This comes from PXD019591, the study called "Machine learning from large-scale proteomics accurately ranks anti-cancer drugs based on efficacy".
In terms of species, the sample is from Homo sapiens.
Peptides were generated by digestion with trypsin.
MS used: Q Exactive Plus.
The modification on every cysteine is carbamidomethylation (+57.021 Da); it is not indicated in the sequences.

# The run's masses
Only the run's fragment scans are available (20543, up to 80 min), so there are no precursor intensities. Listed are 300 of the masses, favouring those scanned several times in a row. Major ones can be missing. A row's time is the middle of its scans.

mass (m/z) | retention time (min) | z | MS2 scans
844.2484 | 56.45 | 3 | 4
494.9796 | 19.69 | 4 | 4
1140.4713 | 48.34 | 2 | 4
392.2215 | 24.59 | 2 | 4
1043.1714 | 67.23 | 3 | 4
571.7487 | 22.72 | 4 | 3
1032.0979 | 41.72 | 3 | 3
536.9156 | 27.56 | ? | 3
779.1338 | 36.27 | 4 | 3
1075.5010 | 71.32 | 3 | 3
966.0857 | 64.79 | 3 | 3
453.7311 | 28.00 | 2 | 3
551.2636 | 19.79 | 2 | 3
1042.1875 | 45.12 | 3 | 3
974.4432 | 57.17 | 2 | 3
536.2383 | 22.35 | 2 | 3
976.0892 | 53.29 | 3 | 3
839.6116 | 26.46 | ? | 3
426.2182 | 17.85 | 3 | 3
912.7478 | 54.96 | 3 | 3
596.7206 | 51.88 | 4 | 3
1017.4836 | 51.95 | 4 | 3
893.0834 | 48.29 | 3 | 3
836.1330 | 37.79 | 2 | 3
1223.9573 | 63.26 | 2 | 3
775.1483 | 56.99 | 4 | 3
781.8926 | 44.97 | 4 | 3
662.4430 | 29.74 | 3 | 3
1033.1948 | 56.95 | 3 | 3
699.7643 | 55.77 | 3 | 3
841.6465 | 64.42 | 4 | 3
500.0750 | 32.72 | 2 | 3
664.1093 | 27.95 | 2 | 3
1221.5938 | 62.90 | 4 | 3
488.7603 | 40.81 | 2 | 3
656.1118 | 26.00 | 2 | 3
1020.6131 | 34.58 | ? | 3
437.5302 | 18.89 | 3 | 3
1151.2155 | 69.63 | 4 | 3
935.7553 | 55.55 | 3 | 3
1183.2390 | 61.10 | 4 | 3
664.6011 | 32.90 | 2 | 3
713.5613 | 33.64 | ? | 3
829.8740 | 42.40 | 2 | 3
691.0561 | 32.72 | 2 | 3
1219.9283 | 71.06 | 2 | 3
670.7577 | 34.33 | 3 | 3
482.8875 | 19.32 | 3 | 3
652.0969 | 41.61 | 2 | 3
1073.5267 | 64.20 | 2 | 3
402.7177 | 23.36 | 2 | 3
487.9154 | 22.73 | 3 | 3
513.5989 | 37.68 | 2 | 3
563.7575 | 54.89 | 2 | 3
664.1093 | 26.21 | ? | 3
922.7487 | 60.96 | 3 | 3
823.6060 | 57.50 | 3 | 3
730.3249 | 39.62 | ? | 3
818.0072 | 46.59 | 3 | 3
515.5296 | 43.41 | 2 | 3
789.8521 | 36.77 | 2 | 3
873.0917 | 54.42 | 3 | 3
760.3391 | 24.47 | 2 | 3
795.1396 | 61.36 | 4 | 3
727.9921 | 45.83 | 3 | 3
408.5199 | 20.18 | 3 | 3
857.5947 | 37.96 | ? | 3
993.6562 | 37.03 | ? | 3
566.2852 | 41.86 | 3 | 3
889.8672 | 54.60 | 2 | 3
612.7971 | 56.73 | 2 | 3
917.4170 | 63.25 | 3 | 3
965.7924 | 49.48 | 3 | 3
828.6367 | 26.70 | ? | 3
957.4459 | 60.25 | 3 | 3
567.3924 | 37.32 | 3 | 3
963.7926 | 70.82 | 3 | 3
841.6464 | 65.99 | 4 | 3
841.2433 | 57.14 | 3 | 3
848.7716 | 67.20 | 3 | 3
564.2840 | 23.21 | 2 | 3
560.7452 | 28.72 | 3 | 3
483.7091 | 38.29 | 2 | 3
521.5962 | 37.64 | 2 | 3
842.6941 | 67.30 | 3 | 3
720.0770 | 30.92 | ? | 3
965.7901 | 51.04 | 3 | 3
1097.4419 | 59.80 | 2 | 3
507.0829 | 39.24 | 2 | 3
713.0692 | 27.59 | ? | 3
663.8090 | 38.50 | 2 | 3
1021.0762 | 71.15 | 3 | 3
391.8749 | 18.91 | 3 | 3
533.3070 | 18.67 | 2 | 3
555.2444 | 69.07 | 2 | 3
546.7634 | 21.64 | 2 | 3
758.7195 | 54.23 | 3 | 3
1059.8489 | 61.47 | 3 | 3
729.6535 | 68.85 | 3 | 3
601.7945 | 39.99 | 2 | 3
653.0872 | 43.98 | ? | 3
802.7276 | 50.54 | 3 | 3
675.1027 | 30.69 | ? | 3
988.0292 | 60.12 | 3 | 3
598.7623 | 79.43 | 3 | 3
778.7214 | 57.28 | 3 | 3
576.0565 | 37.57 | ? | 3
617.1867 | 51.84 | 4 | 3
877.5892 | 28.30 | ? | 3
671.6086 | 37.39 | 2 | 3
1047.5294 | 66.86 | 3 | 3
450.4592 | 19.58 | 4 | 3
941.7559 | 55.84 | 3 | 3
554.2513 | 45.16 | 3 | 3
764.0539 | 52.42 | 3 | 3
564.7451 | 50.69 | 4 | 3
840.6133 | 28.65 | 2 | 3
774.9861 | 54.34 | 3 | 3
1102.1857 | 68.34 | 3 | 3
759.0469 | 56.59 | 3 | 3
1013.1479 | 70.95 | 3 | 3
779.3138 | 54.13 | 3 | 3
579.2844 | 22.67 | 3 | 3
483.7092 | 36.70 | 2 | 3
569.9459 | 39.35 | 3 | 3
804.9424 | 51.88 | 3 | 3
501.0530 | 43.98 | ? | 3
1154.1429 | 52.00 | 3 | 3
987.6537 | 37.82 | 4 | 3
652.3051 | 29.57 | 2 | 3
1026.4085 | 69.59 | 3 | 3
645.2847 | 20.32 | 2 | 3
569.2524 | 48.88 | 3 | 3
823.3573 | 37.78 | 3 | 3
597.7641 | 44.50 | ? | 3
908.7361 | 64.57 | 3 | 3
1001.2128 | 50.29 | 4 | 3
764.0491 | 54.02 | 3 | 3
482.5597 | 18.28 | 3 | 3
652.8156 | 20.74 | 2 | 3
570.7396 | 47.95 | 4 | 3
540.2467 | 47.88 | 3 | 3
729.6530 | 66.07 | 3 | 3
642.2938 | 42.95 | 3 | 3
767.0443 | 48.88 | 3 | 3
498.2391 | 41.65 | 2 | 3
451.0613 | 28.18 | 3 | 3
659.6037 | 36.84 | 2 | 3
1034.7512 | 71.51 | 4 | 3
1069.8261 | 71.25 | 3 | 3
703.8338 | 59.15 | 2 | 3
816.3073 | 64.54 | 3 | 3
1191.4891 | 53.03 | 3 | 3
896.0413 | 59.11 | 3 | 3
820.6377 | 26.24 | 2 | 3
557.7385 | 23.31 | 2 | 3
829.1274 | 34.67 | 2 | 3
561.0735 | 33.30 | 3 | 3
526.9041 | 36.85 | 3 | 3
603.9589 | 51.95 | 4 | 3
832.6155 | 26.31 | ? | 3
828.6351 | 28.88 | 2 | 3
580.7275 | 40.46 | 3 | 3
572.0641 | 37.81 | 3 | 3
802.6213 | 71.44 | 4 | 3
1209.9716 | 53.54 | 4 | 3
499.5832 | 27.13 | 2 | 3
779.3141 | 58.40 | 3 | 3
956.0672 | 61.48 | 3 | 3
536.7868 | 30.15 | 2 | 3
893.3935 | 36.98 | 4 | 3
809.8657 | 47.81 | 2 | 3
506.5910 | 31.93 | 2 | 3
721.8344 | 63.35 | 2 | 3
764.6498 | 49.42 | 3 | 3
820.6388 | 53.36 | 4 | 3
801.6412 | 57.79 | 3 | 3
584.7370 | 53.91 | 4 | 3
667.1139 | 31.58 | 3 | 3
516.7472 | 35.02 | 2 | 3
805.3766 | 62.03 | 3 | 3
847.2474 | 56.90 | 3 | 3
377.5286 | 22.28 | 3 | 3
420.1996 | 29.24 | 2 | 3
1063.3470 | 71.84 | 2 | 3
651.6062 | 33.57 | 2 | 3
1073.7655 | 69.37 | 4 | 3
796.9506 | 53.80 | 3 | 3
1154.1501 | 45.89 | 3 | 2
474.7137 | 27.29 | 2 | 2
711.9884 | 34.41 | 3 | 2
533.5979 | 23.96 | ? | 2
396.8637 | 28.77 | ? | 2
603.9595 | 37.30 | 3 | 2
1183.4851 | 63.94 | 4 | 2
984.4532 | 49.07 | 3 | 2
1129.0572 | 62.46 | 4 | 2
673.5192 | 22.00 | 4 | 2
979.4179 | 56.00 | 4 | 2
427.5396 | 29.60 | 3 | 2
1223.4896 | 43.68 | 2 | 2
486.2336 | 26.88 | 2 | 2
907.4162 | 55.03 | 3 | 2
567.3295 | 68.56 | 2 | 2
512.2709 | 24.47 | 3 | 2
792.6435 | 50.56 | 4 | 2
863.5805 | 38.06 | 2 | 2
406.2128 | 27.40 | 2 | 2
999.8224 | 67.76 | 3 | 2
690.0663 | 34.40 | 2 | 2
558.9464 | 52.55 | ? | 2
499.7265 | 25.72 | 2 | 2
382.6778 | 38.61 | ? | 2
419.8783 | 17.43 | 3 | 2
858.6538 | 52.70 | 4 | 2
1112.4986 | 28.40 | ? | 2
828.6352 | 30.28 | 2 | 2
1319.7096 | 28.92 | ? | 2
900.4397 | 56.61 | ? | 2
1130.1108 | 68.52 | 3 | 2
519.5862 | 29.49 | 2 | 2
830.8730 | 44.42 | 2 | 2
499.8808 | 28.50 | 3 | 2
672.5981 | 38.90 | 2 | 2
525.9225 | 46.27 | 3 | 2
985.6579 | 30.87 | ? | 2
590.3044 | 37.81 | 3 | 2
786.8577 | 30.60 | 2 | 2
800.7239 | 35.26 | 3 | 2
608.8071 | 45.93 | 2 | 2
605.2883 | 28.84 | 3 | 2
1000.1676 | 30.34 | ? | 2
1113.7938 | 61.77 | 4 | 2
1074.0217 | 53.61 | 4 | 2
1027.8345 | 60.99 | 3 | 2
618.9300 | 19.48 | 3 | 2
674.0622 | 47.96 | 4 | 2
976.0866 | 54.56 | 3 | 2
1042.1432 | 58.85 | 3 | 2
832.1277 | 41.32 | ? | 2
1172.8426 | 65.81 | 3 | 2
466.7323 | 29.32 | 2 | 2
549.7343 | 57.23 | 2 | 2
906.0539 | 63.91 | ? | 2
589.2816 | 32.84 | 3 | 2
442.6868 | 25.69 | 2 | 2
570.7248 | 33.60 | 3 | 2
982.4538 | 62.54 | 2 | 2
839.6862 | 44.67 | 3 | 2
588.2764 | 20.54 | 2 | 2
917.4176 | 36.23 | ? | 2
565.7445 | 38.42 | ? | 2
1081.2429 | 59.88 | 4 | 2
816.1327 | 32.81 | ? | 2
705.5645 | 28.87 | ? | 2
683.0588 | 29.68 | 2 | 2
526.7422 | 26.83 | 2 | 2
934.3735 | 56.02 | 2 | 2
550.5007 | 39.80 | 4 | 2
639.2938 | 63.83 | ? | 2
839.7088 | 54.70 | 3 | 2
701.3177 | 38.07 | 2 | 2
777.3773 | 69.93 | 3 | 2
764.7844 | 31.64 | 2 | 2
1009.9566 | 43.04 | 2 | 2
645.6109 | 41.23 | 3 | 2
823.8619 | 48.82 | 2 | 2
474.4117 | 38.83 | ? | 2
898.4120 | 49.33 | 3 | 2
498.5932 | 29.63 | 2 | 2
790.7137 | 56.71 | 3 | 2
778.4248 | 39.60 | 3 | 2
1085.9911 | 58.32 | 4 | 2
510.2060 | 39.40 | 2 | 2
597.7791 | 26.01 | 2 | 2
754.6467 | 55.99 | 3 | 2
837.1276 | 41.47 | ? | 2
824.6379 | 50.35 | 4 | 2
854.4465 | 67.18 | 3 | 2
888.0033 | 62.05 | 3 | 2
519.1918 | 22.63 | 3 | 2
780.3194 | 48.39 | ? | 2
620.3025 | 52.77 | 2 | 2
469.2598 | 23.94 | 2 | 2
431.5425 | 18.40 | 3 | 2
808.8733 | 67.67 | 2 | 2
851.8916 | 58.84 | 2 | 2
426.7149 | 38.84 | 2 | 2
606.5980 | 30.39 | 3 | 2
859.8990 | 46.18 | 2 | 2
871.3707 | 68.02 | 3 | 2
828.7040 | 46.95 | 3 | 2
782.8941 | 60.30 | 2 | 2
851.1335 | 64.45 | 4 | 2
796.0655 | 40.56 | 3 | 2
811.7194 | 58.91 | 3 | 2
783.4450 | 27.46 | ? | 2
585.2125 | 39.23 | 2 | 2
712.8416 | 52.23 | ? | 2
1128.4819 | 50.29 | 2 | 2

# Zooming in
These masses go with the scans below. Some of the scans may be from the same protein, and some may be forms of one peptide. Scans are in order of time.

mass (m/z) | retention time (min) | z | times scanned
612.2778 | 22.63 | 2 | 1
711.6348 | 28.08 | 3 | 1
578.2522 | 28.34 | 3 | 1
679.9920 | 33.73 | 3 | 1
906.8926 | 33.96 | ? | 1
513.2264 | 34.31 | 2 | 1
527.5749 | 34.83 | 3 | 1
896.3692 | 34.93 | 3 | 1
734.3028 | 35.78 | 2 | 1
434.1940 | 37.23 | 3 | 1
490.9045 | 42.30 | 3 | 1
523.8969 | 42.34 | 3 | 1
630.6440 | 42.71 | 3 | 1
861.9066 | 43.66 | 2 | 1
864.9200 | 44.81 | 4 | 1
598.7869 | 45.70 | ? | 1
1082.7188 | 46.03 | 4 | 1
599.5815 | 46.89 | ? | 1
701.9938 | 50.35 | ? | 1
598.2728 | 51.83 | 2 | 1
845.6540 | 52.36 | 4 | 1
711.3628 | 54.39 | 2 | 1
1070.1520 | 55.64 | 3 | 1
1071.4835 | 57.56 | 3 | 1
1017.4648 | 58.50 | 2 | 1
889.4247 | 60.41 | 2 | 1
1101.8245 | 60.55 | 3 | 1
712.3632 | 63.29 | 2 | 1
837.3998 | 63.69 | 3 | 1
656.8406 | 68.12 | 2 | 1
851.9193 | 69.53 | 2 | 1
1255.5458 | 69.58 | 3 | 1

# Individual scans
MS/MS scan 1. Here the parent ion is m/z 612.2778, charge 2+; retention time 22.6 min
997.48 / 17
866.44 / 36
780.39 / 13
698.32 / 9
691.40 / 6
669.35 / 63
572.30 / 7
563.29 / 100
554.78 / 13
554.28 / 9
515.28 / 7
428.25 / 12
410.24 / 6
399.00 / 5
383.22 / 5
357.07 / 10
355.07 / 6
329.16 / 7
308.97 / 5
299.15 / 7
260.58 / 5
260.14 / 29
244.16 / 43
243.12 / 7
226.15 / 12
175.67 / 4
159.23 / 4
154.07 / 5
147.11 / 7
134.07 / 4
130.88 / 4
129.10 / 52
Proposed peptide: KMS[Phospho]QPGSPSPK
Confidence in the match: confident, 99%
Protein: Chromodomain-helicase-DNA-binding protein 4 (CHD4, Q14839)
Annotation:
- y1, 147.11
- y2, 244.16
- y4, 428.25
- y5, 515.28
- y6, 572.30
- y7, 669.35
- b2, 260.14
- y1-H2O, 129.10
- y2-H2O, 226.15
- y4-H2O, 410.24
- y8-NH3, 780.39
- y9-H3PO4, 866.44
- y10-H3PO4, 997.48
- b2-NH3, 243.12
- b3-H3PO4, 329.16
- b5-H3PO4, 554.28
- b7-H3PO4, 698.32
- precursor-H3PO4++, 563.29

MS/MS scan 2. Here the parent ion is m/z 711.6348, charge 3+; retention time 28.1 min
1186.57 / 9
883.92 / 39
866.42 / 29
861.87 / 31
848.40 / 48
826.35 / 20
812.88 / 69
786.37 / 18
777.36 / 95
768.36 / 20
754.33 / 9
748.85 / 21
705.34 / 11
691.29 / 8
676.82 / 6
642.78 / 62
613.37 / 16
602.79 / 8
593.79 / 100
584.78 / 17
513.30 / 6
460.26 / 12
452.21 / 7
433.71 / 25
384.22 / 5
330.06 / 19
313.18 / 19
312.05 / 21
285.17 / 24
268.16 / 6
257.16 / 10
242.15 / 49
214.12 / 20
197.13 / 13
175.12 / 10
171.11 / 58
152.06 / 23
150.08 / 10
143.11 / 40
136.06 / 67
Proposed peptide: VAAAAGSGPS[Phospho]PPGS[Phospho]PGHDRER
Confidence in the match: fairly confident, 90%
Protein: Phosphatidylinositol 4-kinase type 2-alpha (PI4K2A, Q9BTU6)
Annotation:
- y1, 175.12
- y3, 460.26
- y7, 866.42
- y7++, 433.71
- y11++, 642.78
- b2, 171.11
- b3, 242.15
- b4, 313.18
- b5, 384.22
- y7-H2O, 848.40
- y11-H3PO4, 1186.57
- y11-H3PO4++, 593.79
- y14-H3PO4++, 754.33
- y16-H3PO4++, 826.35
- y17-H3PO4++, 861.87
- int AAA, 214.12

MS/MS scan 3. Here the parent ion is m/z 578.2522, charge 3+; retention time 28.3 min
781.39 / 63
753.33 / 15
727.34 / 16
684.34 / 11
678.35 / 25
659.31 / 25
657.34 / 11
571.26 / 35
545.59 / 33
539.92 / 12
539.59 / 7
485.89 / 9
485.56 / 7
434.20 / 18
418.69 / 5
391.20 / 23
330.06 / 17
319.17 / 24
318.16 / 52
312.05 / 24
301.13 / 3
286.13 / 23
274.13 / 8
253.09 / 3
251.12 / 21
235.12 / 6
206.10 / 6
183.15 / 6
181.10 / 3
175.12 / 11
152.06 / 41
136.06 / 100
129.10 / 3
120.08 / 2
Proposed peptide: T[Phospho]PHYGSQTPLHDGSR
Confidence in the match: confident, 98%
Protein: Transcription elongation factor SPT5 (SUPT5H, O00267)
Annotation:
- y1, 175.12
- y3, 319.17
- y4, 434.20
- y5, 571.26
- y5++, 286.13
- y6, 684.34
- y7, 781.39
- y7++, 391.20
- y12++, 659.31
- y13+++, 485.56
- b2-H3PO4, 181.10
- b3-H3PO4, 318.16
- b7-H3PO4, 753.33
- precursor-H3PO4+++, 545.59
- int PH, 235.12
- int HD, 253.09
- int HY, 301.13
- y13+++ 13C, 485.89

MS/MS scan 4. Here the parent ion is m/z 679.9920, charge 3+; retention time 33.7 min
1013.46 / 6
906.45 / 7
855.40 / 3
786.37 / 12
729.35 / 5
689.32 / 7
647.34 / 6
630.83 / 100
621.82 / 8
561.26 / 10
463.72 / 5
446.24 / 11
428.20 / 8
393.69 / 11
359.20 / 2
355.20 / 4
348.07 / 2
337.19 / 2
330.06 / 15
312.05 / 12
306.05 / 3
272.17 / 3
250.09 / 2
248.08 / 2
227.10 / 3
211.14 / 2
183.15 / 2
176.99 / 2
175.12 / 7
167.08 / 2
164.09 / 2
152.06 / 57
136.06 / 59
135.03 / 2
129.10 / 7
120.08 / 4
Proposed peptide: KPEKPLFSSAS[Phospho]PQDSSPR
Confidence in the match: confident, 98%
Protein: Nuclear factor 1 B-type (NFIB, O00712)
Annotation:
- y1, 175.12
- y2, 272.17
- y3, 359.20
- y4, 446.24
- y5, 561.26
- y6, 689.32
- y7, 786.37
- y7++, 393.69
- b3, 355.20
- y8-H3PO4, 855.40
- y8-H3PO4++, 428.20
- y9-H3PO4++, 463.72
- y10-H3PO4, 1013.46
- y14-H3PO4++, 729.35
- y17-H3PO4++, 906.45
- b3-H2O, 337.19
- precursor-H3PO4+++, 647.34
- immonium F, 120.08

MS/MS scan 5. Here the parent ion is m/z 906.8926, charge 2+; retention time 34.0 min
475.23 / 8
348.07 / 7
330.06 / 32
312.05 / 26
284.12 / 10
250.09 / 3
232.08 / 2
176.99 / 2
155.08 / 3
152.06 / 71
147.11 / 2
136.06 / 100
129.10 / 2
Proposed peptide: GPEVTSQGVQTSS[Phospho]PACK
Confidence in the match: tentative, 55%
Could also be: GPEVTSQGVQTS[Phospho]SPACK - doubtful, 15%; GPEVTSQGVQT[Phospho]SSPACK - doubtful, 10%; GPEVTS[Phospho]QGVQTSSPACK - doubtful, 5%
Protein: Ataxin-2 (ATXN2, Q99700)
Annotation for the leading candidate:
- y1, 147.11
- y4, 475.23
- b2, 155.08
- b3, 284.12
- y1-H2O, 129.10

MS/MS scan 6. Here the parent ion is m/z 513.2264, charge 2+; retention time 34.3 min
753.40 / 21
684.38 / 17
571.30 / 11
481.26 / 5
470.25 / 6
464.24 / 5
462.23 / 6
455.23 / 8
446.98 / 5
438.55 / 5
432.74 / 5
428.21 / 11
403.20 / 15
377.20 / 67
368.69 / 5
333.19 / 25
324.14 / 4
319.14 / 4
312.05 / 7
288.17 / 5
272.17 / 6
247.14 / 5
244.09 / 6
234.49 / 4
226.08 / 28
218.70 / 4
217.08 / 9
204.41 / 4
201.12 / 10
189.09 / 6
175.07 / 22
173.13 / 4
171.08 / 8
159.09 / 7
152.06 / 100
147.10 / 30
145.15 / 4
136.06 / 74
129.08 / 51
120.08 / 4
Proposed peptide: SSS[Phospho]LTHWK
Confidence in the match: confident, 99%
Protein: Ragulator complex protein LAMTOR1 (LAMTOR1, Q6IAA8)
Annotation:
- y2, 333.19
- y3, 470.25
- y4, 571.30
- y5, 684.38
- b2, 175.07
- y6-H3PO4, 753.40
- y6-H3PO4++, 377.20
- b3-H3PO4, 244.09
- precursor-H3PO4++, 464.24
- immonium W, 159.09

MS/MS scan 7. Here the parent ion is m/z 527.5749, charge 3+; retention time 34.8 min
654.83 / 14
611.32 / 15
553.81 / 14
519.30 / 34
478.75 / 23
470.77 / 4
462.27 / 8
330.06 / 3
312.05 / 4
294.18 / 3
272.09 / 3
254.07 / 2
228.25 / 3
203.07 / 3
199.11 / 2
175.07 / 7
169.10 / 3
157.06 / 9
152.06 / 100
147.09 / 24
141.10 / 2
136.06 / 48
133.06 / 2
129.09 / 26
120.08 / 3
Proposed peptide: SSSDS[Phospho]PPRPQPAFK
Confidence in the match: fairly confident, 90%
Protein: Reticulon-4 (RTN4, Q9NQC3)
Annotation:
- y2, 294.18
- y4, 462.27
- y8++, 470.77
- y9++, 519.30
- b2, 175.07
- y10-H3PO4++, 553.81
- y11-H3PO4++, 611.32
- y12-H3PO4++, 654.83
- b2-H2O, 157.06
- immonium F, 120.08

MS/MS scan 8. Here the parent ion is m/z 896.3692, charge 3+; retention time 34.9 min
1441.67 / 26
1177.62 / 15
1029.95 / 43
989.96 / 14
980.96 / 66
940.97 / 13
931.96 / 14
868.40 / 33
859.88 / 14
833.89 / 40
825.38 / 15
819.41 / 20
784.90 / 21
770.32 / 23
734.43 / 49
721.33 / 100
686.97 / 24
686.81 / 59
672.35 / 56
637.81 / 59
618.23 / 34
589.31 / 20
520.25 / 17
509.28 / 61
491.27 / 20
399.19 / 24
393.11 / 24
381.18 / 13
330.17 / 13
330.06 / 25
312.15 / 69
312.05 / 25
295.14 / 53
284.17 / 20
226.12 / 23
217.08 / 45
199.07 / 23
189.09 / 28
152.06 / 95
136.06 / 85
Proposed peptide: DTLSNPQS[Phospho]PQPS[Phospho]PYNS[Phospho]PKPQHK
Confidence in the match: fairly confident, 85%
Protein: E3 ubiquitin-protein ligase NEDD4-like (NEDD4L, Q96PU5)
Annotation:
- y2, 284.17
- y4, 509.28
- y6, 734.43
- y12++, 770.32
- b2, 217.08
- b3, 330.17
- y4-H2O, 491.27
- y10-H3PO4, 1177.62
- y10-H3PO4++, 589.31
- y12-H3PO4, 1441.67
- y12-H3PO4++, 721.33
- y14-H3PO4++, 833.89
- y17-H3PO4++, 1029.95
- b2-H2O, 199.07
- b3-H2O, 312.15
- b4-H2O, 399.19
- b8-H3PO4, 825.38
- a2, 189.09
- int PQ, 226.12
- int PQS[Phospho], 393.11
- int PQS[Phospho]PQ, 618.23

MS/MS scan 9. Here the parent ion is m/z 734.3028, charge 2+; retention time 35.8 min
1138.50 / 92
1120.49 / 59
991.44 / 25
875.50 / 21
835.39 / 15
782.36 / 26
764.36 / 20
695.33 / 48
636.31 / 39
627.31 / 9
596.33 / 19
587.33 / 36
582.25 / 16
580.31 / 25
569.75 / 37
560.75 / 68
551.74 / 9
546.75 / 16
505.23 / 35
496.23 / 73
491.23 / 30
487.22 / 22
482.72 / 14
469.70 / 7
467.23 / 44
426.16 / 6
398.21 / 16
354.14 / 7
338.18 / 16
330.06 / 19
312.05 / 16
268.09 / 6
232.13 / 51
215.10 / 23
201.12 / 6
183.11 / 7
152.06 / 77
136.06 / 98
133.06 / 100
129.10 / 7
Proposed peptide: ISHELDSAS[Phospho]SEVN
Confidence in the match: tentative, 60%
Could also be: ISHELDSASS[Phospho]EVN - doubtful, 35%
Protein: Osteopontin (SPP1, P10451)
Annotation for the leading candidate:
- y1, 133.06
- y2, 232.13
- b2, 201.12
- b3, 338.18
- b4, 467.23
- b5, 580.31
- b6, 695.33
- b7, 782.36
- y2-NH3, 215.10
- b2-H2O, 183.11
- b7-H2O, 764.36
- b8-H2O, 835.39
- b10-H3PO4++, 505.23
- b11-H3PO4, 1138.50
- b11-H3PO4++, 569.75
- int SHE, 354.14

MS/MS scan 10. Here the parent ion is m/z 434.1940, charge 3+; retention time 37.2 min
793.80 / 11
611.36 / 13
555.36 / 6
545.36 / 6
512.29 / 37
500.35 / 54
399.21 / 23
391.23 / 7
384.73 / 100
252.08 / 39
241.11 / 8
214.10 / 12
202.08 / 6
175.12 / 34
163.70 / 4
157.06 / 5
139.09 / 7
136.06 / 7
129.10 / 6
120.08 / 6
Proposed peptide: SNS[Phospho]SSFVLSHR
Confidence in the match: doubtful, 35%
Could also be: SNSS[Phospho]SFVLSHR - doubtful, 30%; SNSSS[Phospho]FVLSHR - doubtful, 25%; S[Phospho]NSSSFVLSHR - doubtful, 10%
Protein: Oxytocin receptor (OXTR, P30559)
Annotation for the leading candidate:
- y1, 175.12
- y3, 399.21
- y4, 512.29
- y5, 611.36
- b2, 202.08
- immonium F, 120.08

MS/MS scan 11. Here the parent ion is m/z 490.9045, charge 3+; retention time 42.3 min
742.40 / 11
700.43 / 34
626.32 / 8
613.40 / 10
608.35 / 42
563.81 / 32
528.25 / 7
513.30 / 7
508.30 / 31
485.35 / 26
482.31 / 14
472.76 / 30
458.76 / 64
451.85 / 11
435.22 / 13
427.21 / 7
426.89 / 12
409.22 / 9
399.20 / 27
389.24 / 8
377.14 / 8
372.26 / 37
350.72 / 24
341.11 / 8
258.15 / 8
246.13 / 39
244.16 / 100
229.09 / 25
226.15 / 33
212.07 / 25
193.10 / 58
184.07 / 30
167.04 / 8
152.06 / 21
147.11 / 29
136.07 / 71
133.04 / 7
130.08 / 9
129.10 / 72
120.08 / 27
Proposed peptide: NNEVS[Phospho]FSQIKPK
Confidence in the match: confident, 99%
Protein: Receptor-type tyrosine-protein phosphatase eta (PTPRJ, Q12913)
Annotation:
- y1, 147.11
- y2, 244.16
- y3, 372.26
- y4, 485.35
- y5, 613.40
- y6, 700.43
- y6++, 350.72
- b2, 229.09
- y1-H2O, 129.10
- y2-H2O, 226.15
- y8-H3PO4++, 458.76
- y9-H3PO4++, 508.30
- b2-NH3, 212.07
- b3-NH3, 341.11
- immonium F, 120.08

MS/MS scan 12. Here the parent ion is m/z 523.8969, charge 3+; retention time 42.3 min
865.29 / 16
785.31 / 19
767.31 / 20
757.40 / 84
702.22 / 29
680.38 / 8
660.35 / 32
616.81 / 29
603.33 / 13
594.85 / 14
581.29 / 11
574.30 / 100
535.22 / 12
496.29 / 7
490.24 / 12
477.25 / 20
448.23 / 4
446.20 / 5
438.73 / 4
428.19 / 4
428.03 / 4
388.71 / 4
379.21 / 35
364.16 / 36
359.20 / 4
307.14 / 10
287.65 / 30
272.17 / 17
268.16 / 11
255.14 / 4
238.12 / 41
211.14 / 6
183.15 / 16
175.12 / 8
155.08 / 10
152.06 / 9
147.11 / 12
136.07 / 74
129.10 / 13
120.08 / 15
Proposed peptide: AHQS[Phospho]ESYLPIGCK
Confidence in the match: fairly confident, 95%
Could also be: AHQSES[Phospho]YLPIGCK - doubtful, 5%
Protein: Breast cancer anti-estrogen resistance protein 3 (BCAR3, O75815)
Annotation for the leading candidate:
- y1, 147.11
- y2, 307.14
- y3, 364.16
- y4, 477.25
- y5, 574.30
- y5++, 287.65
- y1-H2O, 129.10
- b5-H3PO4, 535.22
- b6-H2O, 702.22
- b7-H3PO4, 785.31
- b7-H2O, 865.29
- int PIG, 268.16
- int PIGC, 428.19

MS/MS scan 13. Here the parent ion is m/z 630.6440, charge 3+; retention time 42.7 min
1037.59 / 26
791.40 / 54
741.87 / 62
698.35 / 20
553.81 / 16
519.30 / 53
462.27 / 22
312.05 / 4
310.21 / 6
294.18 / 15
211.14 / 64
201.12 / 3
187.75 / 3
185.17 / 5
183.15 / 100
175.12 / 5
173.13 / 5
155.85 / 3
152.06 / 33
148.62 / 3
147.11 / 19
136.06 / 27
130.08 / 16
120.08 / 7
Relative to scan 7, the neutral mass is about 309.21 Da heavier. Shared peaks include that scan's y2, y4 and y9++.
Proposed peptide: PLVSSSDS[Phospho]PPRPQPAFK
Confidence in the match: fairly confident, 90%
Protein: Reticulon-4 (RTN4, Q9NQC3)
Annotation:
- y1, 147.11
- y2, 294.18
- y4, 462.27
- y9, 1037.59
- y9++, 519.30
- b2, 211.14
- b3, 310.21
- y1-NH3, 130.08
- y10-H3PO4++, 553.81
- y13-H3PO4++, 698.35
- y14-H3PO4++, 741.87
- y15-H3PO4++, 791.40
- a2, 183.15
- immonium F, 120.08

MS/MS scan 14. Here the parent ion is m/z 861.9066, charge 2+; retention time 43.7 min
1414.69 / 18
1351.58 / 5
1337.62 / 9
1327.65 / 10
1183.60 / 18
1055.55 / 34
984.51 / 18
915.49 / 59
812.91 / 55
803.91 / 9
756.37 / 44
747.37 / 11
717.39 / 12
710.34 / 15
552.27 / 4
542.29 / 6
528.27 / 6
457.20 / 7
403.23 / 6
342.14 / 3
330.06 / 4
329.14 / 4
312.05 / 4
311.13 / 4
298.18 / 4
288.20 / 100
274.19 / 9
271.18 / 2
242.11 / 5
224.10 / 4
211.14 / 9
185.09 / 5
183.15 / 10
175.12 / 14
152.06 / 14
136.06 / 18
Proposed peptide: LPSGSGAAS[Phospho]PTGSAVDIR
Confidence in the match: confident, 99%
Protein: Neuroblast differentiation-associated protein AHNAK (AHNAK, Q09666)
Annotation:
- y1, 175.12
- y2, 288.20
- y3, 403.23
- y7, 717.39
- y9, 915.49
- b2, 211.14
- b3, 298.18
- y2-NH3, 271.18
- y10-H3PO4, 984.51
- y11-H3PO4, 1055.55
- y11-H3PO4++, 528.27
- y13-H3PO4, 1183.60
- y14-NH3, 1351.58
- y15-H3PO4, 1327.65
- y16-H3PO4, 1414.69
- y17-H3PO4++, 756.37
- b7-H2O, 552.27
- b9-H3PO4, 710.34
- b16-H3PO4, 1337.62
- a2, 183.15
- int PSG-H2O, 224.10
- int PSG, 242.11
- int PSGS, 329.14
- int PSGSGA, 457.20

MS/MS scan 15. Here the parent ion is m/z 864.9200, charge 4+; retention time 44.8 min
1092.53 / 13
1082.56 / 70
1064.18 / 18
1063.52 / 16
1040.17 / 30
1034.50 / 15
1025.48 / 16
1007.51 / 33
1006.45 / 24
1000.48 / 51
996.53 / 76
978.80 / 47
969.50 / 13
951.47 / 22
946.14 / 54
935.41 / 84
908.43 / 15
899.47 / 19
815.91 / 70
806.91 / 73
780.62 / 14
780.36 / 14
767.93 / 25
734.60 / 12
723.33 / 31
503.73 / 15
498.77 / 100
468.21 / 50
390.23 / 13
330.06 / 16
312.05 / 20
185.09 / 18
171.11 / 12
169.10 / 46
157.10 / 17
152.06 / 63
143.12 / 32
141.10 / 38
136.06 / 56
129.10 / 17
Proposed peptide: AVPAPS[Phospho]PGPTHNSPELGRPPAAGVLAPDMSDKDK
Confidence in the match: doubtful, 30%
Could also be: AVPAPSPGPTHNS[Phospho]PELGRPPAAGVLAPDMSDKDK - doubtful, 25%
Protein: Protein FAM83H (FAM83H, Q6ZRV2), if the peptide is right
Annotation for the leading candidate:
- y3, 390.23
- y6, 723.33
- y8, 935.41
- y8++, 468.21
- y9, 1006.45
- y9++, 503.73
- y19++, 969.50
- y21++, 1082.56
- y30+++, 1040.17
- b2, 171.11
- y1-H2O, 129.10
- a2, 143.12

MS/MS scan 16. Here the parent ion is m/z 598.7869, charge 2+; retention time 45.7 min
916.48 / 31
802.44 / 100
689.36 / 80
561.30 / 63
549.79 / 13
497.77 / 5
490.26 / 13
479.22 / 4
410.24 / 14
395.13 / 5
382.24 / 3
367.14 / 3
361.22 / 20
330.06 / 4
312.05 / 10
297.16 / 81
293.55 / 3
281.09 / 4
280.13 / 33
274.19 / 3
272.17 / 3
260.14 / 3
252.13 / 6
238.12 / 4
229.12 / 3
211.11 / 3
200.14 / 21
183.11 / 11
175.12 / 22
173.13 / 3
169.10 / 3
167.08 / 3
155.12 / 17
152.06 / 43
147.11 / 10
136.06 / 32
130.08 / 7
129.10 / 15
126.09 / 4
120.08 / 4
Proposed peptide: S[Phospho]LNLQAESVR
Confidence in the match: confident, 99%
Protein: Tyrosine-protein phosphatase non-receptor type 13 (PTPN13, Q12923)
Annotation:
- y1, 175.12
- y2, 274.19
- y3, 361.22
- y4, 490.26
- y5, 561.30
- y6, 689.36
- y7, 802.44
- y8, 916.48
- b2, 281.09
- b3, 395.13
- b2-H3PO4, 183.11
- b3-H3PO4, 297.16
- b4-H3PO4, 410.24
- a3, 367.14
- precursor-H3PO4++, 549.79

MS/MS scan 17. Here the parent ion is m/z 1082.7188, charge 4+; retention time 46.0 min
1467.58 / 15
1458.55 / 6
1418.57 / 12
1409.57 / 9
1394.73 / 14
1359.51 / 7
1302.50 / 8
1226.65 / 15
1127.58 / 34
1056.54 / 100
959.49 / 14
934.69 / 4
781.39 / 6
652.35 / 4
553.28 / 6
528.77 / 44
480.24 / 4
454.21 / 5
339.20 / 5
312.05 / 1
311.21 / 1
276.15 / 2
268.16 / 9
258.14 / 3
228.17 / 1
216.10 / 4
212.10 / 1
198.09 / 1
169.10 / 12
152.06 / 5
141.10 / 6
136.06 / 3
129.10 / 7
Proposed peptide: VKLDDDSDDDEESKEGQES[Phospho]SSSAANTNPAVAPPCVVVEEK
Confidence in the match: doubtful, 10%
Could also be: VKLDDDSDDDEESKEGQESSSS[Phospho]AANTNPAVAPPCVVVEEK - doubtful, 10%; VKLDDDSDDDEESKEGQESS[Phospho]SSAANTNPAVAPPCVVVEEK - doubtful, 10%; VKLDDDSDDDEESKEGQESSS[Phospho]SAANTNPAVAPPCVVVEEK - doubtful, 10%
Protein: Splicing factor, suppressor of white-apricot homolog (SFSWAP, Q12872), if the peptide is right
Annotation for the leading candidate:
- y2, 276.15
- y8, 959.49
- y8++, 480.24
- y9, 1056.54
- y9++, 528.77
- y10, 1127.58
- y11, 1226.65
- y13, 1394.73
- b2, 228.17
- b27++, 1467.58
- y1-H2O, 129.10
- y2-H2O, 258.14
- b12-NH3, 1359.51
- b27-H3PO4++, 1418.57
- b27-H2O++, 1458.55
- int PA-CO, 141.10
- int PA, 169.10
- int NT-H2O, 198.09
- int NP, 212.10
- int NT, 216.10
- int PAV, 268.16
- int PAVA, 339.20
- int PPCV, 454.21
- int PPCVV, 553.28
- int PPCVVV, 652.35

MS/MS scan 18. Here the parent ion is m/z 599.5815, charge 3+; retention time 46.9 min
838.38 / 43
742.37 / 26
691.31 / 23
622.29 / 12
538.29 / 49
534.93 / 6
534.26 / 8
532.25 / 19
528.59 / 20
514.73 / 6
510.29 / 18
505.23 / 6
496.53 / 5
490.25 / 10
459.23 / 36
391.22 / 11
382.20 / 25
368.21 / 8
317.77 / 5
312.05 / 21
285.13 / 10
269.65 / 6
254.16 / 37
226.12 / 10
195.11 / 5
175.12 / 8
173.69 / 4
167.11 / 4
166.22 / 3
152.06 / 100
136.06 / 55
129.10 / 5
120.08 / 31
Proposed peptide: RPHFPQFS[Phospho]YS[Phospho]ASGR
Confidence in the match: tentative, 50%
Could also be: RPHFPQFS[Phospho]YSAS[Phospho]GR - tentative, 45%
Protein: RAC-gamma serine/threonine-protein kinase (AKT3, Q9Y243)
Annotation for the leading candidate:
- y1, 175.12
- b2, 254.16
- b3, 391.22
- b4, 538.29
- b4++, 269.65
- b6++, 382.20
- y5-H3PO4, 459.23
- y6-H3PO4, 622.29
- b8-H3PO4++, 490.25
- a4, 510.29
- immonium F, 120.08

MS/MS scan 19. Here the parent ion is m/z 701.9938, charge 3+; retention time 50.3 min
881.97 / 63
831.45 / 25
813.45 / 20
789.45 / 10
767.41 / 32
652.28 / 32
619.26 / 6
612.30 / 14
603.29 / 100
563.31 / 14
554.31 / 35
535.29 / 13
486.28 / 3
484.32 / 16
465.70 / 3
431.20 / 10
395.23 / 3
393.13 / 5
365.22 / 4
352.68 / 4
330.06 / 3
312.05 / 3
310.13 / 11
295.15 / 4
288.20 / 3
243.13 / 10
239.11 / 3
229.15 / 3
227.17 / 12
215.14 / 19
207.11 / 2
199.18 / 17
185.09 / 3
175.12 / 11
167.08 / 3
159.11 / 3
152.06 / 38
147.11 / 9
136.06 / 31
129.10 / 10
Proposed peptide: THDHQLESSLS[Phospho]PVEVFAK
Confidence in the match: fairly confident, 85%
Protein: Kinetochore-associated protein DSN1 homolog (DSN1, Q9H410)
Annotation:
- y1, 147.11
- y3, 365.22
- y7, 789.45
- y7++, 395.23
- b2, 239.11
- b5, 619.26
- b5++, 310.13
- b7++, 431.20
- y1-H2O, 129.10
- y9-H3PO4++, 486.28
- b8-H2O++, 465.70

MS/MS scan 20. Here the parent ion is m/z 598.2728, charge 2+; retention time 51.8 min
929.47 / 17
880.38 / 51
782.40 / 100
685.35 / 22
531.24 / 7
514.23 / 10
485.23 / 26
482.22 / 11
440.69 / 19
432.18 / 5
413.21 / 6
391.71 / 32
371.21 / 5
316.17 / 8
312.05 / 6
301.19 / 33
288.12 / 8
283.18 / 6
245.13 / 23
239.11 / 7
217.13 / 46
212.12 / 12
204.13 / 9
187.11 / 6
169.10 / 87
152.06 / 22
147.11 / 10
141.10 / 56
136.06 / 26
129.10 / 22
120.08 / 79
Proposed peptide: APFPSLDS[Phospho]PGK
Confidence in the match: fairly confident, 95%
Protein: TRAF family member-associated NF-kappa-B activator (TANK, Q92844)
Annotation:
- y1, 147.11
- y2, 204.13
- y3, 301.19
- y8, 880.38
- y8++, 440.69
- y9++, 514.23
- b2, 169.10
- b3, 316.17
- y1-H2O, 129.10
- y2-NH3, 187.11
- y3-H2O, 283.18
- y5-H3PO4, 485.23
- y7-H3PO4, 685.35
- y8-H3PO4, 782.40
- y8-H3PO4++, 391.71
- y8-NH3++, 432.18
- y9-H3PO4, 929.47
- a2, 141.10
- int PF-CO, 217.13
- int PF, 245.13
- int PSLD, 413.21
- immonium F, 120.08

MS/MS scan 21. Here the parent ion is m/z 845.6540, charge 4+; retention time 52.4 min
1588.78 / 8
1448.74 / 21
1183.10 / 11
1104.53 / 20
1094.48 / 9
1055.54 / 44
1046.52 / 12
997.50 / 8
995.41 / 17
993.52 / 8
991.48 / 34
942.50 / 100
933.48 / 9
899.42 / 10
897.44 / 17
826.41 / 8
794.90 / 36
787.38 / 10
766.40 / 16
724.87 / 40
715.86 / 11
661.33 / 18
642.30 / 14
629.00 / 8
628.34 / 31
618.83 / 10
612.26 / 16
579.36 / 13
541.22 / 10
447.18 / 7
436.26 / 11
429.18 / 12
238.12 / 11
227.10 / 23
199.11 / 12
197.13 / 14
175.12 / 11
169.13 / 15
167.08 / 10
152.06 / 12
Proposed peptide: EGLSGDALSSPSAPEPVVGT[Phospho]PDDKLDADYIKR
Confidence in the match: fairly confident, 90%
Protein: SEC14-like protein 1 (SEC14L1, Q92503)
Annotation:
- y1, 175.12
- y4, 579.36
- y8, 993.52
- y10++, 618.83
- y12, 1448.74
- y12++, 724.87
- y17++, 991.48
- y17+++, 661.33
- y19++, 1104.53
- y12-H2O++, 715.86
- y13-H3PO4++, 766.40
- y14-H3PO4, 1588.78
- y14-H3PO4++, 794.90
- y17-H3PO4++, 942.50
- y19-H3PO4++, 1055.54
- y22-H3PO4++, 1183.10
- b6-H2O, 541.22
- b7-H2O, 612.26
- b10-H2O, 899.42
- int PV-CO, 169.13
- int PV, 197.13
- int PE-CO, 199.11
- int PE, 227.10

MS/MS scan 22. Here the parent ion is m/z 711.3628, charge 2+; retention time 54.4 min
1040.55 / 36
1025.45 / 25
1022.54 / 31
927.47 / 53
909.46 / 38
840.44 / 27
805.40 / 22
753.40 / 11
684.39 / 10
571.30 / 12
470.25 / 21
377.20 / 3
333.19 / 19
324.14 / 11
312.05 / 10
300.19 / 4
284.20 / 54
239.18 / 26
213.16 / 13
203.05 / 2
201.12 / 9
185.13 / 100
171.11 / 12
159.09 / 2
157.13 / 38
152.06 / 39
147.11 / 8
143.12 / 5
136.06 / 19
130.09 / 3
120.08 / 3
Compared with scan 6, the neutral mass is about 396.27 Da heavier. The peaks in common include that scan's y2, y3, y4 and y5.
Proposed peptide: LAVLSSS[Phospho]LTHWK
Confidence in the match: fairly confident, 90%
Could also be: LAVLSS[Phospho]SLTHWK - doubtful, 5%
Protein: Ragulator complex protein LAMTOR1 (LAMTOR1, Q6IAA8)
Annotation for the leading candidate:
- y1, 147.11
- y2, 333.19
- y3, 470.25
- y4, 571.30
- y5, 684.39
- y8, 1025.45
- b2, 185.13
- b3, 284.20
- y1-NH3, 130.09
- y6-H3PO4, 753.40
- y6-H3PO4++, 377.20
- y7-H3PO4, 840.44
- y8-H3PO4, 927.47
- y9-H3PO4, 1040.55
- a2, 157.13
- int AV-CO, 143.12
- int AV, 171.11
- int LS, 201.12
- int VL, 213.16
- int HW, 324.14
- immonium W, 159.09

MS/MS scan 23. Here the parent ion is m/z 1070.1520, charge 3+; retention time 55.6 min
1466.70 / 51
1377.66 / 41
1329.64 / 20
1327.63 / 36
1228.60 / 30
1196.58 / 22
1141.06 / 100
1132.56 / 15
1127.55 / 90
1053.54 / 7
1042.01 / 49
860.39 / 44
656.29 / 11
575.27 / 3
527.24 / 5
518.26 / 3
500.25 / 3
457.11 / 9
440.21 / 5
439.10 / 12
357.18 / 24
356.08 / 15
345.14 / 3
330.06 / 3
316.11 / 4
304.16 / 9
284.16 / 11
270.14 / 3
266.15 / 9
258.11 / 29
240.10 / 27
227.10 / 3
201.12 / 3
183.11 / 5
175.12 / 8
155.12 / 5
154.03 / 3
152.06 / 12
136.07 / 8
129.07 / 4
Proposed peptide: SS[Phospho]TVTGGEEPTPSVAYVHTTPGLPSGWEER
Confidence in the match: tentative, 50%
Could also be: S[Phospho]STVTGGEEPTPSVAYVHTTPGLPSGWEER - doubtful, 30%; SST[Phospho]VTGGEEPTPSVAYVHTTPGLPSGWEER - doubtful, 10%
Protein: E3 ubiquitin-protein ligase NEDD4-like (NEDD4L, Q96PU5)
Annotation for the leading candidate:
- y1, 175.12
- y2, 304.16
- y7, 860.39
- y10, 1127.55
- y11, 1228.60
- y12, 1329.64
- y13, 1466.70
- y19++, 1042.01
- y21++, 1141.06
- y26++, 1377.66
- b3, 356.08
- y21-NH3++, 1132.56
- y22-H2O++, 1196.58
- b3-H3PO4, 258.11
- b4-H3PO4, 357.18
- int TV-H2O, 183.11
- int TV, 201.12
- int PSV-H2O, 266.15
- int PSV, 284.16
- int GEE, 316.11
- int TGGE, 345.14
- int PSVAY, 518.26

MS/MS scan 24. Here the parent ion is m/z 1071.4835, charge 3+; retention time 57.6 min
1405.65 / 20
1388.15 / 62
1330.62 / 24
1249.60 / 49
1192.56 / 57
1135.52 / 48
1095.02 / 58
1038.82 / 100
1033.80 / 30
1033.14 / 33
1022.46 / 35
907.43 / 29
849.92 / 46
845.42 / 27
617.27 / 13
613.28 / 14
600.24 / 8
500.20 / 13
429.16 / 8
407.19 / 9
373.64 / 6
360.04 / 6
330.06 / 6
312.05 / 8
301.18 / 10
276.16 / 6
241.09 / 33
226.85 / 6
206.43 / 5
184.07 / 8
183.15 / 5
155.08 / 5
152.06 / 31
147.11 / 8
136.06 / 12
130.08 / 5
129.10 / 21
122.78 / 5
Proposed peptide: NS[Phospho]GVNYLILDDDDRERPWEPAAAQMEK
Confidence in the match: fairly confident, 90%
Protein: Breast cancer anti-estrogen resistance protein 3 (BCAR3, O75815)
Annotation:
- y1, 147.11
- y2, 276.16
- y3, 407.19
- y8, 845.42
- y14++, 849.92
- y15++, 907.43
- y17++, 1022.46
- y21++, 1249.60
- y23++, 1388.15
- y1-H2O, 129.10
- y1-NH3, 130.08
- b2-H3PO4, 184.07
- b3-H3PO4, 241.09
- b6-H3PO4, 617.27
- b19-H3PO4++, 1135.52
- precursor-H3PO4+++, 1038.82

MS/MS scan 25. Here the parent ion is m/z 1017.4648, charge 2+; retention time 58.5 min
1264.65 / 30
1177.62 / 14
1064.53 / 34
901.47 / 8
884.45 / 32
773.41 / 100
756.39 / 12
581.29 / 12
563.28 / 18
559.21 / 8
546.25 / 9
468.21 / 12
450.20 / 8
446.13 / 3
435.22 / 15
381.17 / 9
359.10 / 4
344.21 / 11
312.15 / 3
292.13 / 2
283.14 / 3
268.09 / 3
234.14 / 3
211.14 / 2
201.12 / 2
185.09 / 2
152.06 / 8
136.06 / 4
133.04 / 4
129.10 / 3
Proposed peptide: LSCS[Phospho]ELSLYQPLQNSSK
Confidence in the match: fairly confident, 95%
Could also be: LS[Phospho]CSELSLYQPLQNSSK - doubtful, 5%
Protein: Tyrosine-protein phosphatase non-receptor type 13 (PTPN13, Q12923)
Annotation for the leading candidate:
- y2, 234.14
- y4, 435.22
- y5, 563.28
- y7, 773.41
- y8, 901.47
- y9, 1064.53
- y10, 1177.62
- y11, 1264.65
- b2, 201.12
- y1-H2O, 129.10
- y5-NH3, 546.25
- y7-NH3, 756.39
- y8-NH3, 884.45
- b5-H3PO4, 559.21
- int PL, 211.14
- int YQ, 292.13
- immonium C(cam), 133.04

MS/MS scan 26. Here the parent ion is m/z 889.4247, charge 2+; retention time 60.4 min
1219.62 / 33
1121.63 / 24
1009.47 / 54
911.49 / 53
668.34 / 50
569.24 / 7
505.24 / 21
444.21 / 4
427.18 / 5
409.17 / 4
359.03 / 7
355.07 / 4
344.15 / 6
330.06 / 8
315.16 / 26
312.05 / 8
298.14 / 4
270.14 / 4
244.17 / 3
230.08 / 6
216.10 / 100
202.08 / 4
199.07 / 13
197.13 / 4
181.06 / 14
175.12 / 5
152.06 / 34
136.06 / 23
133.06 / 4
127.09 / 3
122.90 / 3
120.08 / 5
Proposed peptide: SQVEDPLPPVFSGT[Phospho]PK
Confidence in the match: leaning, 65%
Could also be: SQVEDPLPPVFS[Phospho]GTPK - doubtful, 25%
Protein: Mitogen-activated protein kinase 7 (MAPK7, Q13164)
Annotation for the leading candidate:
- y2, 244.17
- y5, 569.24
- y9, 1009.47
- y9++, 505.24
- y11, 1219.62
- b2, 216.10
- b3, 315.16
- b4, 444.21
- y9-H3PO4, 911.49
- y11-H3PO4, 1121.63
- b2-NH3, 199.07
- b3-NH3, 298.14
- b4-NH3, 427.18
- int PV, 197.13
- int VED, 344.15
- immonium F, 120.08

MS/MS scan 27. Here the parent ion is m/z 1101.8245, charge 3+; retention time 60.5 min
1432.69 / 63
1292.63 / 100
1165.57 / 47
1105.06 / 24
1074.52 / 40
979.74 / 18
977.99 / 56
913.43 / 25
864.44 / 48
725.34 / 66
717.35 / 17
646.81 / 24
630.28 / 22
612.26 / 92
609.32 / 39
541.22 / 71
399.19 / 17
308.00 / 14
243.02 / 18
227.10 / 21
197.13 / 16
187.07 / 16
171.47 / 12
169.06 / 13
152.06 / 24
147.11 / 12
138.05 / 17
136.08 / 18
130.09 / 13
Proposed peptide: EGLSGDALSS[Phospho]PSAPEPVVGT[Phospho]PDDKLDADYIK
Confidence in the match: leaning, 70%
Could also be: EGLSGDALSSPS[Phospho]APEPVVGT[Phospho]PDDKLDADYIK - doubtful, 10%; EGLSGDALS[Phospho]SPSAPEPVVGT[Phospho]PDDKLDADYIK - doubtful, 10%
Protein: SEC14-like protein 1 (SEC14L1, Q92503)
Annotation for the leading candidate:
- y1, 147.11
- y5, 609.32
- y11, 1292.63
- y11++, 646.81
- y16++, 913.43
- b2, 187.07
- b7, 630.28
- y1-NH3, 130.09
- y13-H3PO4, 1432.69
- y16-H3PO4++, 864.44
- y21-H3PO4++, 1105.06
- b2-H2O, 169.06
- b6-H2O, 541.22
- b7-H2O, 612.26
- b8-H2O, 725.34
- int PV, 197.13
- int PE, 227.10
- immonium Y, 136.08

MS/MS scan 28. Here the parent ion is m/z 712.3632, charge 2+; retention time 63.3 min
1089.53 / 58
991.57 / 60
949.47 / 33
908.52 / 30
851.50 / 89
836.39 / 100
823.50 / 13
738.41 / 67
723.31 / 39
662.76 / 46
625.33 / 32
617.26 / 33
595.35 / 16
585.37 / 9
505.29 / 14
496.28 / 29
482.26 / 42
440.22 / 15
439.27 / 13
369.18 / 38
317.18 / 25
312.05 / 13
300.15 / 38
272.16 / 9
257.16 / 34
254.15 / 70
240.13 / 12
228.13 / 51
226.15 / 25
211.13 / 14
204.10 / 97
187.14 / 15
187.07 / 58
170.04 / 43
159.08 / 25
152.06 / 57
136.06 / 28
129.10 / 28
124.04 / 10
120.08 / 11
Proposed peptide: KQS[Phospho]LGELIGTLNA
Confidence in the match: confident, 99%
Protein: Triosephosphate isomerase (TPI1, P60174)
Annotation:
- y2, 204.10
- y3, 317.18
- b2, 257.16
- b6, 723.31
- b7, 836.39
- b8, 949.47
- y2-NH3, 187.07
- y3-NH3, 300.15
- b2-NH3, 240.13
- b4-H3PO4, 439.27
- b5-H3PO4, 496.28
- b6-H3PO4, 625.33
- b7-H3PO4, 738.41
- b8-H3PO4, 851.50
- b9-H3PO4, 908.52
- b10-H2O, 1089.53
- b10-H3PO4++, 505.29
- int GT, 159.08
- int LN, 228.13
- int IGT-H2O, 254.15
- int IGT, 272.16

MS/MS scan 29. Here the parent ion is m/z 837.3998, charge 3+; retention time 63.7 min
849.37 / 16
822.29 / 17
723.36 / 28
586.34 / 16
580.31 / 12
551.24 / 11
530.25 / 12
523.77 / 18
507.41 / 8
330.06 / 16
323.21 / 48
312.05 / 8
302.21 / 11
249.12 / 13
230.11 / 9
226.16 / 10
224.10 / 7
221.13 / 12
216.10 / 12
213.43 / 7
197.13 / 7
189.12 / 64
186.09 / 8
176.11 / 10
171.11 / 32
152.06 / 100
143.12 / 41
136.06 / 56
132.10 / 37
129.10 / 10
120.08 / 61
Proposed peptide: FTSSQTQSPTPPKPPS[Phospho]PSFELGL
Confidence in the match: leaning, 65%
Could also be: FTSSQTQSPTPPKPPSPS[Phospho]FELGL - doubtful, 15%; FTSSQTQS[Phospho]PTPPKPPSPSFELGL - doubtful, 5%
Protein: La-related protein 4B (LARP4B, Q92615)
Annotation for the leading candidate:
- y1, 132.10
- y2, 189.12
- y3, 302.21
- y13++, 723.36
- b2, 249.12
- b5, 551.24
- y2-H2O, 171.11
- b8-H2O, 849.37
- a2, 221.13
- int PPK, 323.21
- immonium F, 120.08

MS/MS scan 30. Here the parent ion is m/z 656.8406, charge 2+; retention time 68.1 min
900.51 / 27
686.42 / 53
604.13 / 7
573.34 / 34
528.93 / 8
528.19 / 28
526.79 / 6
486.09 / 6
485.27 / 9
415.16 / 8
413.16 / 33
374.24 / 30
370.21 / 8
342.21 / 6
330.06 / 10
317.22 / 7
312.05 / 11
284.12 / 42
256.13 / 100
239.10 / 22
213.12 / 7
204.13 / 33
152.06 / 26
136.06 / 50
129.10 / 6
Proposed peptide: unknown

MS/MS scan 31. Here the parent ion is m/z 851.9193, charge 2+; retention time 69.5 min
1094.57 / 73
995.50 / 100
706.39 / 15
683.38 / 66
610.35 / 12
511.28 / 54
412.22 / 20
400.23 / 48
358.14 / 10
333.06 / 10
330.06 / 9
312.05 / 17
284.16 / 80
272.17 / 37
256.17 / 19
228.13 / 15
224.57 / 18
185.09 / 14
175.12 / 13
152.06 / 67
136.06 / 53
Proposed peptide: [Acetyl]-AAVQVVGS[Phospho]WPSVQPR
Confidence in the match: confident, 99%
Protein: HEAT repeat-containing protein 6 (HEATR6, Q6AI08)
Annotation:
- y1, 175.12
- y2, 272.17
- y3, 400.23
- y6, 683.38
- b2, 185.09
- b3, 284.16
- b4, 412.22
- b5, 511.28
- b6, 610.35
- y9-H3PO4, 995.50
- y10-H3PO4, 1094.57
- a3, 256.17
- int VQ, 228.13

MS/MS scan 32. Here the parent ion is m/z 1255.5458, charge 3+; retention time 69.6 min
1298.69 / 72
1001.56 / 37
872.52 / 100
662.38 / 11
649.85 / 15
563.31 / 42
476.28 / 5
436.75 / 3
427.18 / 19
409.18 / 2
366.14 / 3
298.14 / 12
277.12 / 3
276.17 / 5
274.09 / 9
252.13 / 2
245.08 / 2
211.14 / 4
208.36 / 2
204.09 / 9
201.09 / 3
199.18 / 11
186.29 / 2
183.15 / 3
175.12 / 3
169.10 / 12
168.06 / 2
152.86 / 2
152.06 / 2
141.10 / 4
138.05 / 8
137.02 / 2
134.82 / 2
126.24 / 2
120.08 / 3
Proposed peptide: LIS[Phospho]DFEDTDGEGGAYTDNELDEPAEEPLVSSITR
Confidence in the match: doubtful, 30%
Could also be: LISDFEDT[Phospho]DGEGGAYTDNELDEPAEEPLVSSITR - doubtful, 10%; LISDFEDTDGEGGAYT[Phospho]DNELDEPAEEPLVSSITR - doubtful, 10%; LISDFEDTDGEGGAY[Phospho]TDNELDEPAEEPLVSSITR - doubtful, 5%
Protein: Tight junction protein 2 (TJP2, Q9UDY2), if the peptide is right
Annotation for the leading candidate:
- y1, 175.12
- y2, 276.17
- y4, 476.28
- y5, 563.31
- y6, 662.38
- y8, 872.52
- y9, 1001.56
- y12, 1298.69
- y12++, 649.85
- a2, 199.18
- int PA-CO, 141.10
- int PA, 169.10
- int PL-CO, 183.15
- int AE, 201.09
- int PL, 211.14
- int ED, 245.08
- int FE, 277.12
- int EPA, 298.14
- int EPAE, 427.18
- immonium F, 120.08

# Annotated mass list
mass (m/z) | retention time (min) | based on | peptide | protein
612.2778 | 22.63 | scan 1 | KMS[Phospho]QPGSPSPK | CHD4
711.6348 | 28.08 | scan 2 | VAAAAGSGPS[Phospho]PPGS[Phospho]PGHDRER | PI4K2A
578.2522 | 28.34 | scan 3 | T[Phospho]PHYGSQTPLHDGSR | SUPT5H
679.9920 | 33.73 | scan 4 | KPEKPLFSSAS[Phospho]PQDSSPR | NFIB
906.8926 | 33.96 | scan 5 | GPEVTSQGVQTSS[Phospho]PACK (site uncertain) | ATXN2
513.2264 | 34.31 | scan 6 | SSS[Phospho]LTHWK | LAMTOR1
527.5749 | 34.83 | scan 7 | SSSDS[Phospho]PPRPQPAFK | RTN4
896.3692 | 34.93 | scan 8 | DTLSNPQS[Phospho]PQPS[Phospho]PYNS[Phospho]PKPQHK | NEDD4L
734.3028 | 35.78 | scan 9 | ISHELDSAS[Phospho]SEVN (site uncertain) | SPP1
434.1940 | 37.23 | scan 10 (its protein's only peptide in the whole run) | SNS[Phospho]SSFVLSHR (site uncertain) | OXTR (rests on one peptide)
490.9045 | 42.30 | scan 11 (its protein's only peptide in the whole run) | NNEVS[Phospho]FSQIKPK | PTPRJ (rests on one peptide)
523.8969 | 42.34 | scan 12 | AHQS[Phospho]ESYLPIGCK (site uncertain) | BCAR3
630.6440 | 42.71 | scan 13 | PLVSSSDS[Phospho]PPRPQPAFK | RTN4
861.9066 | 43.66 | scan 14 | LPSGSGAAS[Phospho]PTGSAVDIR | AHNAK
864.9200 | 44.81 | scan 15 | AVPAPS[Phospho]PGPTHNSPELGRPPAAGVLAPDMSDKDK (only a guess) | FAM83H, if the peptide is right
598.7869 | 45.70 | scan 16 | S[Phospho]LNLQAESVR | PTPN13
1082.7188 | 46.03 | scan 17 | VKLDDDSDDDEESKEGQES[Phospho]SSSAANTNPAVAPPCVVVEEK (only a guess) | SFSWAP, if the peptide is right
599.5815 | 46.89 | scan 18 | RPHFPQFS[Phospho]YS[Phospho]ASGR (site uncertain) | AKT3
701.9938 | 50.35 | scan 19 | THDHQLESSLS[Phospho]PVEVFAK | DSN1
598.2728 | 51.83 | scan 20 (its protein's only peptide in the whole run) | APFPSLDS[Phospho]PGK | TANK (rests on one peptide)
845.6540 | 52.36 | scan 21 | EGLSGDALSSPSAPEPVVGT[Phospho]PDDKLDADYIKR | SEC14L1
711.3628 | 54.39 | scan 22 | LAVLSSS[Phospho]LTHWK (site uncertain) | LAMTOR1
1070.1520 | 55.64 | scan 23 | SS[Phospho]TVTGGEEPTPSVAYVHTTPGLPSGWEER (site uncertain) | NEDD4L
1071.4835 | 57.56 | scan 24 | NS[Phospho]GVNYLILDDDDRERPWEPAAAQMEK | BCAR3
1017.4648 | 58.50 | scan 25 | LSCS[Phospho]ELSLYQPLQNSSK (site uncertain) | PTPN13
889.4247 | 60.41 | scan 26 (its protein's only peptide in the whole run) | SQVEDPLPPVFSGT[Phospho]PK (site uncertain) | MAPK7 (rests on one peptide)
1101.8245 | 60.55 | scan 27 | EGLSGDALSS[Phospho]PSAPEPVVGT[Phospho]PDDKLDADYIK (site uncertain) | SEC14L1
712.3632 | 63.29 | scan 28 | KQS[Phospho]LGELIGTLNA | TPI1
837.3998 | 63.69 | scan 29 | FTSSQTQSPTPPKPPS[Phospho]PSFELGL (site uncertain) | LARP4B
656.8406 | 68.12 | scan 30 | not assigned | -
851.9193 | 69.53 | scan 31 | [Acetyl]-AAVQVVGS[Phospho]WPSVQPR | HEATR6
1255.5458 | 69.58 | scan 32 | LIS[Phospho]DFEDTDGEGGAYTDNELDEPAEEPLVSSITR (only a guess) | TJP2, if the peptide is right

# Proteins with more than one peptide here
- Scans 6 and 22: 2 peptides of Ragulator complex protein LAMTOR1 (LAMTOR1, Q6IAA8). These scans cover residues 92-103 of its 161 residues.
- Scans 7 and 13: 2 peptides of Reticulon-4 (RTN4, Q9NQC3). These scans cover residues 8-24 of its 1192 residues.
- Scans 8 and 23: 2 peptides of E3 ubiquitin-protein ligase NEDD4-like (NEDD4L, Q96PU5). These scans cover residues 365-394 and 472-493 of its 975 residues.
- Scans 12 and 24: 2 peptides of Breast cancer anti-estrogen resistance protein 3 (BCAR3, O75815). These scans cover residues 335-347 and 470-496 of its 825 residues.
- Scans 16 and 25: 2 peptides of Tyrosine-protein phosphatase non-receptor type 13 (PTPN13, Q12923). These scans cover residues 890-899 and 935-951 of its 2485 residues.
- Scans 21 and 27: 2 peptides of SEC14-like protein 1 (SEC14L1, Q92503). These scans cover residues 215-246 of its 715 residues.